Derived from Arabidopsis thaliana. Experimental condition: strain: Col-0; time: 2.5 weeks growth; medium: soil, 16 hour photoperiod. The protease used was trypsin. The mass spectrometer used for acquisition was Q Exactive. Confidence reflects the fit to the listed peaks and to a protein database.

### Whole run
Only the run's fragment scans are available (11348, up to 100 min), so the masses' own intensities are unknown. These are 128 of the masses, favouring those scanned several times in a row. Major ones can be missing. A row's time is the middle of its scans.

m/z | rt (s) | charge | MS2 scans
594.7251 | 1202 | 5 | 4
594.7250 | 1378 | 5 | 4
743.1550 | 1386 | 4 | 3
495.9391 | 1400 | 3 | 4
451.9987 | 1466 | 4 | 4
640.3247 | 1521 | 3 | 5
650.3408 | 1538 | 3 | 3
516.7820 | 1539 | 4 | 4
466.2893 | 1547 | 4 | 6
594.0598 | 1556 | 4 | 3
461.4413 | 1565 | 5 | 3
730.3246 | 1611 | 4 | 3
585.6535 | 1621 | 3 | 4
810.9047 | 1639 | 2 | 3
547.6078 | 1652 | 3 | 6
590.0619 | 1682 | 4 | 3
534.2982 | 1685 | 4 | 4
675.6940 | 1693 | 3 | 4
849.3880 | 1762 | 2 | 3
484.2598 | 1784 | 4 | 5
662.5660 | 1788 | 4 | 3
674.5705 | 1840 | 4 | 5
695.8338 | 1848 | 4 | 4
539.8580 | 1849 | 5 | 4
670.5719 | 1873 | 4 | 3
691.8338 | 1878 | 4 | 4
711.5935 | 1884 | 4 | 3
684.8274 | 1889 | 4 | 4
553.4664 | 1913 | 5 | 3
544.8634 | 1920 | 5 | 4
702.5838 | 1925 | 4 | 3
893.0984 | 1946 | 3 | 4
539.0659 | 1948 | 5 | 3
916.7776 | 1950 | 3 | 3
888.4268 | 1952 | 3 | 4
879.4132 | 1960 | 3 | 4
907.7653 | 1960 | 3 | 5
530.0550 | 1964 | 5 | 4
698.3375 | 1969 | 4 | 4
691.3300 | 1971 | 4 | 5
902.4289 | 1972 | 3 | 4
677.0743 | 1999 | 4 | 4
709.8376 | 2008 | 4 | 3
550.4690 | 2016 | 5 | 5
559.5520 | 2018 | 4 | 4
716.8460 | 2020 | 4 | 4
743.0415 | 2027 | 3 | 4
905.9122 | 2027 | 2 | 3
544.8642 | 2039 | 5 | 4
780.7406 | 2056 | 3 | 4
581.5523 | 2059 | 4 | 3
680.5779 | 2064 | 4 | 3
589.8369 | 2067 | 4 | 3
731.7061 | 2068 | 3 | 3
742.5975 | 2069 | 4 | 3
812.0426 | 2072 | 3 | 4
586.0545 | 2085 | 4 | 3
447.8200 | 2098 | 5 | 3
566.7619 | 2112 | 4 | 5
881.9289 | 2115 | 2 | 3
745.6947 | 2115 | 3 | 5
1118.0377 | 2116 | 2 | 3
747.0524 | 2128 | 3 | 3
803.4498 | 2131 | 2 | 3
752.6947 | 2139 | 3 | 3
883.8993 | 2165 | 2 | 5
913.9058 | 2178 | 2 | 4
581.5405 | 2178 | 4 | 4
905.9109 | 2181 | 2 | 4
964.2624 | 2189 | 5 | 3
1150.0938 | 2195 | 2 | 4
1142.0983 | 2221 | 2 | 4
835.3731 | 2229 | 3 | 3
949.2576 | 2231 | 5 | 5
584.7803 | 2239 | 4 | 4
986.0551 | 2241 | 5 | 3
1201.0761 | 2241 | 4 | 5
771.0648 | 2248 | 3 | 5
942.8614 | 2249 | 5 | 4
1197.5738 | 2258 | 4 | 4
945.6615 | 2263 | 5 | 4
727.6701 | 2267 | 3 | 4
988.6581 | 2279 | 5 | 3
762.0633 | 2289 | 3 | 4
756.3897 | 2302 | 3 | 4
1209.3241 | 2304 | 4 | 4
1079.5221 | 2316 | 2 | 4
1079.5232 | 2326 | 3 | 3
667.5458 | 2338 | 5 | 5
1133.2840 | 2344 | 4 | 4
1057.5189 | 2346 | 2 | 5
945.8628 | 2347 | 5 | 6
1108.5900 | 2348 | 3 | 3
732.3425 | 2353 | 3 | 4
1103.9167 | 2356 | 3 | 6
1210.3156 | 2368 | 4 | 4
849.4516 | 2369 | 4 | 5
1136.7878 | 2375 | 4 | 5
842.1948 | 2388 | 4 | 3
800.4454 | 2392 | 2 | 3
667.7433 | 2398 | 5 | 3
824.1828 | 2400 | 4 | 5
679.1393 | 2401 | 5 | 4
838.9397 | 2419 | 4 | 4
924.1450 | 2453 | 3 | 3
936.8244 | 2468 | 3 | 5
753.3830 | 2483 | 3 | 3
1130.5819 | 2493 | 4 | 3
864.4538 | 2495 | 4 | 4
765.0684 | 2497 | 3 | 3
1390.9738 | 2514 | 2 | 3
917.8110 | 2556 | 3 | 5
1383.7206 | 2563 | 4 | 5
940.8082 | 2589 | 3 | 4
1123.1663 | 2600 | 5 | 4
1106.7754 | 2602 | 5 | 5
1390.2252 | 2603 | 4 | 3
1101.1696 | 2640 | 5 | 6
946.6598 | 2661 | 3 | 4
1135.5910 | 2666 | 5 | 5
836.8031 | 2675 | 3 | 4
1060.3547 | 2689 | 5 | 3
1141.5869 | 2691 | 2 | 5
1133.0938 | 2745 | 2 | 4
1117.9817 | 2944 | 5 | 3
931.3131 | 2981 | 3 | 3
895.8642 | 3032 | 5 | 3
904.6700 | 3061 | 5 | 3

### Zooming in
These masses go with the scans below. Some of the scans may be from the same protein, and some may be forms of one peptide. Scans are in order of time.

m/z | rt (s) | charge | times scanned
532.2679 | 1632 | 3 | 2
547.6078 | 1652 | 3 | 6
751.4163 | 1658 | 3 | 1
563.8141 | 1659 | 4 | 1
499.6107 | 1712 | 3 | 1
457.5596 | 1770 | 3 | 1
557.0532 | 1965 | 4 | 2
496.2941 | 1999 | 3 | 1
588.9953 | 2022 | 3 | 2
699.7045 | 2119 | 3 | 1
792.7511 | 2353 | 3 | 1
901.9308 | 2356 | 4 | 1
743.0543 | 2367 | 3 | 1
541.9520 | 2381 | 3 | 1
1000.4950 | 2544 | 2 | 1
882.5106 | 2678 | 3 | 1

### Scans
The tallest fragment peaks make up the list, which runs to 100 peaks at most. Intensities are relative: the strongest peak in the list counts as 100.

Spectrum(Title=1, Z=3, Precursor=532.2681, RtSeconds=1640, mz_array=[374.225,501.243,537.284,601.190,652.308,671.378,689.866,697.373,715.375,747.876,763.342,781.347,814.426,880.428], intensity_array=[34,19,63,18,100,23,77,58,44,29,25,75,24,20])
Leading candidate: TDQRITVEDYAQR 99%
Matched peaks:
- 501.243: b_4
- 537.284: y_4
- 652.308: y_5
- 689.866: y_11 2+
- 697.373: b_6-H2O
- 715.375: b_6
- 763.342: y_6-H2O
- 781.347: y_6
- 814.426: b_7
- 880.428: y_7

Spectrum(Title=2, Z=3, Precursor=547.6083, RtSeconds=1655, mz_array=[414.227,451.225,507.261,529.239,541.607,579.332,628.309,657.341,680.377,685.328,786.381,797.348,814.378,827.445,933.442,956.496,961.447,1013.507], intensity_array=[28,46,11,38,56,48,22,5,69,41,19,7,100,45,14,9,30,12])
Leading candidate: NREEVGEFTKFER 99%
Matched peaks:
- 414.227: y_6 2+
- 451.225: y_3
- 507.261: y_8 2+
- 529.239: b_4
- 541.607: prec-H2O 3+
- 579.332: y_4
- 628.309: b_5
- 680.377: y_5
- 685.328: b_6
- 786.381: a_7
- 797.348: b_7-NH3
- 814.378: b_7
- 827.445: y_6
- 933.442: a_8
- 956.496: y_7
- 961.447: b_8
- 1013.507: y_8

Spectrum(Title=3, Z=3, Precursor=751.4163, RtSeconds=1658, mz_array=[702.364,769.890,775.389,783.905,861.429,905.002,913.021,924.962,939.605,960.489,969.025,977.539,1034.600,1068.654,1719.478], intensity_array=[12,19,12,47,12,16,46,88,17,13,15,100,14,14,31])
Leading candidate: ANIEQEGNTVKEPIQNIKVK 60%; else anything else 40%
Matched peaks:
- 913.021: y_16 2+
- 939.605: y_8
- 969.025: y_17-NH3 2+
- 977.539: y_17 2+
- 1068.654: y_9

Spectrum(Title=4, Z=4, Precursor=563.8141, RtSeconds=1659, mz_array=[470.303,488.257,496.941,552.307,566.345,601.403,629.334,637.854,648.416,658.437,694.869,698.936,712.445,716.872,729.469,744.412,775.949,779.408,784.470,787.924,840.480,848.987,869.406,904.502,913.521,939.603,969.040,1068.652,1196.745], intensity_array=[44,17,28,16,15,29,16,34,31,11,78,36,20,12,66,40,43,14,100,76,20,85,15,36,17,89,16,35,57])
Leading candidate: ANIEQEGNTVKEPIQNIKVK 90%
Matched peaks:
- 470.303: y_8 2+
- 601.403: y_5
- 648.416: y_11 2+
- 698.936: y_12 2+
- 712.445: y_6-NH3
- 729.469: y_6
- 775.949: y_14-NH3 2+
- 784.470: y_14 2+
- 840.480: y_15-NH3 2+
- 848.987: y_15 2+
- 904.502: y_16-NH3 2+
- 939.603: y_8
- 969.040: y_17-NH3 2+
- 1068.652: y_9
- 1196.745: y_10

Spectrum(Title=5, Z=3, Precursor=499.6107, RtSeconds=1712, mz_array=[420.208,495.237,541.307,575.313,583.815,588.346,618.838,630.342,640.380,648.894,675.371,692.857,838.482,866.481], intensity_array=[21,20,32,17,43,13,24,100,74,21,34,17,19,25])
Leading candidate: IVRGDVPEPLMNR as its M+1 isotope 85%; else anything else 15%
Matched peaks:
- 420.208: y_3
- 541.307: b_5
- 630.342: y_5
- 640.380: b_6
- 838.482: a_8
- 866.481: b_8

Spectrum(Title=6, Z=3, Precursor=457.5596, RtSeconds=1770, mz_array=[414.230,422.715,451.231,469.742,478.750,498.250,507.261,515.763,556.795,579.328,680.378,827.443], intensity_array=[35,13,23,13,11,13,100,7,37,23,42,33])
Compared with scan 2, the neutral mass is about 270.15 Da lighter. Shared peaks include scan 2's y_3, y_4, y_5, y_6, y_6 2+ and y_8 2+.
Leading candidate: EEVGEFTKFER 99%
Matched peaks:
- 414.230: y_6 2+
- 451.231: y_3
- 469.742: y_7-H2O 2+
- 478.750: y_7 2+
- 498.250: y_8-H2O 2+
- 507.261: y_8 2+
- 556.795: y_9 2+
- 579.328: y_4
- 680.378: y_5
- 827.443: y_6

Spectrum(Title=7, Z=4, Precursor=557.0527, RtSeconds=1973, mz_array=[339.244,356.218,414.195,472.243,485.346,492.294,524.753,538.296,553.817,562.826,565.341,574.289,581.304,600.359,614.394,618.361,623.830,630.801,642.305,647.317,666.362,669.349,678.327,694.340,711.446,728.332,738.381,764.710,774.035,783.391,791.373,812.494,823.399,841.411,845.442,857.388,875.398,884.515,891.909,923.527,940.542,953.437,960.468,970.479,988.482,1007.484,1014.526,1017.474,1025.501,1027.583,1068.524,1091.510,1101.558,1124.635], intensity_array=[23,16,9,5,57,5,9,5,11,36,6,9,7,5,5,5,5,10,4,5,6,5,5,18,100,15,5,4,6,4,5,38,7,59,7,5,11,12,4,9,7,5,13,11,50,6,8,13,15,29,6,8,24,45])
Leading candidate: IFFSDKSYLPSQTPEPLKK 99%
Matched peaks:
- 356.218: y_6 2+
- 485.346: y_4
- 553.817: y_10-H2O 2+
- 562.826: y_10 2+
- 565.341: int. PEPLK
- 614.394: y_5
- 711.446: y_6
- 738.381: b_6
- 812.494: y_7
- 923.527: y_8-NH3
- 940.542: y_8
- 970.479: b_8-H2O
- 988.482: b_8
- 1027.583: y_9
- 1101.558: b_9
- 1124.635: y_10

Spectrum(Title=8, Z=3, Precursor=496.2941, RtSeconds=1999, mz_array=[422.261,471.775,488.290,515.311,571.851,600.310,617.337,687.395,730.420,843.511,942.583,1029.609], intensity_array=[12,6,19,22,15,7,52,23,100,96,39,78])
Leading candidate: LGSSLSVILENAKR 99%
Matched peaks:
- 422.261: y_7 2+
- 488.290: y_4
- 515.311: y_9 2+
- 571.851: y_10 2+
- 600.310: y_5-NH3
- 617.337: y_5
- 687.395: y_13 2+
- 730.420: y_6
- 843.511: y_7
- 942.583: y_8
- 1029.609: y_9

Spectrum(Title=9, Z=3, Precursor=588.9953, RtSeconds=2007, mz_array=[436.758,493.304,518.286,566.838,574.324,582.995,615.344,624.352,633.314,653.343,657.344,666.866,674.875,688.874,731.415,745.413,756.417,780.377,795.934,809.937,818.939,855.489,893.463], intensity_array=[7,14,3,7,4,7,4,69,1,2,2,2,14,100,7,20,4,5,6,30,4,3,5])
Leading candidate: RRPYTVVLFDEIEK 90%
Matched peaks:
- 436.758: b_7 2+
- 493.304: b_8 2+
- 518.286: y_4
- 566.838: b_9 2+
- 582.995: prec-H2O 3+
- 615.344: b_10-H2O 2+
- 624.352: b_10 2+
- 633.314: y_5
- 657.344: b_5-NH3
- 688.874: b_11 2+
- 745.413: b_12 2+
- 756.417: b_6-NH3
- 780.377: y_6
- 795.934: y_13-H2O 2+
- 809.937: b_13 2+
- 855.489: b_7-NH3
- 893.463: y_7

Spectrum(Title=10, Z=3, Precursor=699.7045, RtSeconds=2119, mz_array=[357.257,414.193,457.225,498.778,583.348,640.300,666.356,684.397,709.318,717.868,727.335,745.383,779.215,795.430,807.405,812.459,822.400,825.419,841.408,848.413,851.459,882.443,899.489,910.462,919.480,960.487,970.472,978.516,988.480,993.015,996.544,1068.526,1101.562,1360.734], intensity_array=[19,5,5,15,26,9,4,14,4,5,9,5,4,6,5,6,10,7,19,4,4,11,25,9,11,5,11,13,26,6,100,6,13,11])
Relative to scan 7, this peptide measures about 128.09 Da lighter. Recurring here: scan 7's b_8 and b_9. Shifted by that mass: scan 7's y_4 to 357.257 (y_3 here), y_6 to 583.348 (y_5 here), y_7 to 684.397 (y_6 here), y_8 to 812.459 (y_7 here), y_9 to 899.489 (y_8 here).
Leading candidate: IFFSDKSYLPSQTPEPLK 90%
Matched peaks:
- 357.257: y_3
- 498.778: y_9 2+
- 583.348: y_5
- 640.300: int. PSQTPE
- 684.397: y_6
- 795.430: y_7-NH3
- 807.405: b_7-H2O
- 812.459: y_7
- 825.419: b_7
- 899.489: y_8
- 910.462: b_16-H2O 2+
- 960.487: a_8
- 970.472: b_8-H2O
- 988.480: b_8
- 996.544: y_9
- 1101.562: b_9

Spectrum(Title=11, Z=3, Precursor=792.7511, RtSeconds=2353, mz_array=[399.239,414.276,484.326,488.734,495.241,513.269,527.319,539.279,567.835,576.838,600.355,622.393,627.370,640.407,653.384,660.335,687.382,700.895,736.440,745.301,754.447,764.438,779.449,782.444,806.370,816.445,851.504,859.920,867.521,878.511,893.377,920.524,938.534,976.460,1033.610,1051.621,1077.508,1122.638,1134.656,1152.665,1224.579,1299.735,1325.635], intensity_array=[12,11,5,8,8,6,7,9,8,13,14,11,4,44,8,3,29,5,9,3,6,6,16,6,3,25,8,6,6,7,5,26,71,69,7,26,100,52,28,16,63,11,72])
Leading candidate: GVELKLPGGSITFTC[+57.0215]ESWVAPK 50%; else GVELKLPGGSLTFTC[+57.0215]ESWVAPK 50%
Matched peaks (best match):
- 414.276: y_4
- 488.734: y_8 2+
- 513.269: int. PGGSIT
- 527.319: b_5
- 567.835: b_12-H2O 2+
- 576.838: b_12 2+
- 600.355: y_5
- 622.393: b_6-H2O
- 640.407: b_6
- 687.382: y_6
- 700.895: b_14 2+
- 851.504: b_9
- 859.920: y_16-H2O 2+
- 920.524: b_10-H2O
- 938.534: b_10
- 976.460: y_8
- 1033.610: b_11-H2O
- 1051.621: b_11
- 1077.508: y_9
- 1134.656: b_12-H2O
- 1152.665: b_12
- 1224.579: y_10
- 1299.735: b_13
- 1325.635: y_11

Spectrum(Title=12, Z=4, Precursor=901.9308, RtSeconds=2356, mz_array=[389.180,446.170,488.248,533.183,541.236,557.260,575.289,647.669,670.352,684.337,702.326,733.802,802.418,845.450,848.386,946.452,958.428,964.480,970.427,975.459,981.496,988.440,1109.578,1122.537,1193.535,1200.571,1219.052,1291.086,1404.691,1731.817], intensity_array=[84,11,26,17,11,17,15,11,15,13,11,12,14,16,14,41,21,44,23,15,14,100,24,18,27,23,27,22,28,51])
Leading candidate: unknown

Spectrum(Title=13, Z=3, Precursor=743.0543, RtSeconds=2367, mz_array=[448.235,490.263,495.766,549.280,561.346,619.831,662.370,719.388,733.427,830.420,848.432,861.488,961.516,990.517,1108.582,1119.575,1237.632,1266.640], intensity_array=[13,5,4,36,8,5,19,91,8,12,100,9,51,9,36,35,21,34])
Leading candidate: VKGYITAQEEFLEGITWSR 99%
Matched peaks:
- 448.235: y_3
- 495.766: b_9 2+
- 549.280: y_4
- 561.346: b_5
- 662.370: y_5
- 719.388: y_6
- 733.427: b_7
- 830.420: y_7-H2O
- 848.432: y_7
- 861.488: b_8
- 961.516: y_8
- 990.517: b_9
- 1108.582: y_9
- 1119.575: b_10
- 1237.632: y_10
- 1266.640: b_11

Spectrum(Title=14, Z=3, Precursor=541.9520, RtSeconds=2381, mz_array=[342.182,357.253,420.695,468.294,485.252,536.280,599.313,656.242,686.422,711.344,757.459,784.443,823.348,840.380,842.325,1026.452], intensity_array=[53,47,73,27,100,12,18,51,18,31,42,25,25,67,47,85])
Leading candidate: no reliable match

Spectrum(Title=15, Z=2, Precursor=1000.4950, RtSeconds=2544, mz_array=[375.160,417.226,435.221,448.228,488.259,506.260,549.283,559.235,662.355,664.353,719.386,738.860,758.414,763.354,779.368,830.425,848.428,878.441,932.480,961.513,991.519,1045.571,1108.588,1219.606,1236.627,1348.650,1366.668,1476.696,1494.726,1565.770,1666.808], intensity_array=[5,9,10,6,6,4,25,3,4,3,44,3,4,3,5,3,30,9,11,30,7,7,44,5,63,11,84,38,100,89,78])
Relative to scan 13, this peptide measures about 227.17 Da lighter. Recurring here: that scan's y_3, y_4, y_5, y_6, y_7, y_8 and y_9. Shifted by that mass: that scan's b_7 to 506.260 (b_5 here), b_9 to 763.354 (b_7 here).
Leading candidate: GYITAQEEFLEGITWSR 99%
Matched peaks:
- 435.221: b_4
- 448.228: y_3
- 488.259: b_5-H2O
- 506.260: b_5
- 549.283: y_4
- 662.355: y_5
- 719.386: y_6
- 738.860: y_12-H2O 2+
- 763.354: b_7
- 830.425: y_7-H2O
- 848.428: y_7
- 961.513: y_8
- 1108.588: y_9
- 1219.606: y_10-H2O
- 1348.650: y_11-H2O
- 1366.668: y_11
- 1476.696: y_12-H2O
- 1494.726: y_12
- 1565.770: y_13
- 1666.808: y_14

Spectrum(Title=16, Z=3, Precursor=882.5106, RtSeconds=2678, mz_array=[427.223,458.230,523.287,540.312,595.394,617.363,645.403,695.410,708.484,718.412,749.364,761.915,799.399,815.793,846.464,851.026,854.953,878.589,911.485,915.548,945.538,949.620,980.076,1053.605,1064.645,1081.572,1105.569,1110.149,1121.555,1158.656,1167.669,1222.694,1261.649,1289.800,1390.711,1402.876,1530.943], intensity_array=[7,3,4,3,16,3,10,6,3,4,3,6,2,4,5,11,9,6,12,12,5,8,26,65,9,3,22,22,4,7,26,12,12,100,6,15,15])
Leading candidate: AIQNLFEEGIQLPKDAGLLPLLPR 99%
Matched peaks:
- 523.287: b_5-NH3
- 540.312: b_5
- 595.394: y_5
- 645.403: y_12 2+
- 708.484: y_6
- 799.399: b_7-NH3
- 851.026: y_16 2+
- 878.589: y_8
- 915.548: y_17 2+
- 949.620: y_9
- 980.076: y_18 2+
- 1053.605: y_19 2+
- 1064.645: y_10
- 1110.149: y_20 2+
- 1158.656: y_21-NH3 2+
- 1222.694: y_22-NH3 2+
- 1289.800: y_12
- 1402.876: y_13
- 1530.943: y_14
Probably mixed in: ITDGALVVVDC[+57.0215]IEGVC[+57.0215]VQTETVLR (3+), giving y_5 617.363, y_6 718.412, y_8 945.538, y_9 1105.569, y_12 1390.711

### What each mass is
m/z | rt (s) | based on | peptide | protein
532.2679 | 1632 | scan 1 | TDQRITVEDYAQR | LOX2
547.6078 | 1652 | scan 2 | NREEVGEFTKFER | LOX2
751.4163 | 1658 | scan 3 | ANIEQEGNTVKEPIQNIKVK (uncertain) | LOX2, if the peptide is right
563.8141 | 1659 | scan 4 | ANIEQEGNTVKEPIQNIKVK | LOX2
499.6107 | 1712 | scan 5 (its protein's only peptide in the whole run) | IVRGDVPEPLMNR as its M+1 isotope | CLPB4 (rests on one peptide)
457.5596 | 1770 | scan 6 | EEVGEFTKFER | LOX2
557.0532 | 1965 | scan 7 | IFFSDKSYLPSQTPEPLKK | LOX2
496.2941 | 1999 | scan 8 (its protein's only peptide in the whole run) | LGSSLSVILENAKR | CLPB4 (rests on one peptide)
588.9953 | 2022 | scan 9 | RRPYTVVLFDEIEK | -
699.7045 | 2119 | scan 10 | IFFSDKSYLPSQTPEPLK | LOX2
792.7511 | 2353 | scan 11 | GVELKLPGGSITFTC[+57.0215]ESWVAPK (I or L uncertain) | LOX2
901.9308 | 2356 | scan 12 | not assigned | -
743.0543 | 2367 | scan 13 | VKGYITAQEEFLEGITWSR | LOX2
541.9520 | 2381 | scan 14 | not assigned | -
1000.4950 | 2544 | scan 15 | GYITAQEEFLEGITWSR | LOX2
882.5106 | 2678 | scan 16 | AIQNLFEEGIQLPKDAGLLPLLPR | LOX2

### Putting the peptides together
- Scans 1, 2, 4, 6, 7, 10, 11, 13, 15 and 16: 10 peptides of Lipoxygenase 2, chloroplastic (LOX2, P38418). These scans cover residues 57-93, 115-127, 167-188, 196-214, 227-239 and 343-366 of its 896 residues. Scan 3 may belong here too.
- Scans 5 and 8: 2 peptides of Chaperone protein ClpB4, mitochondrial (CLPB4, Q8VYJ7). These scans cover residues 164-177 and 304-316 of its 964 residues.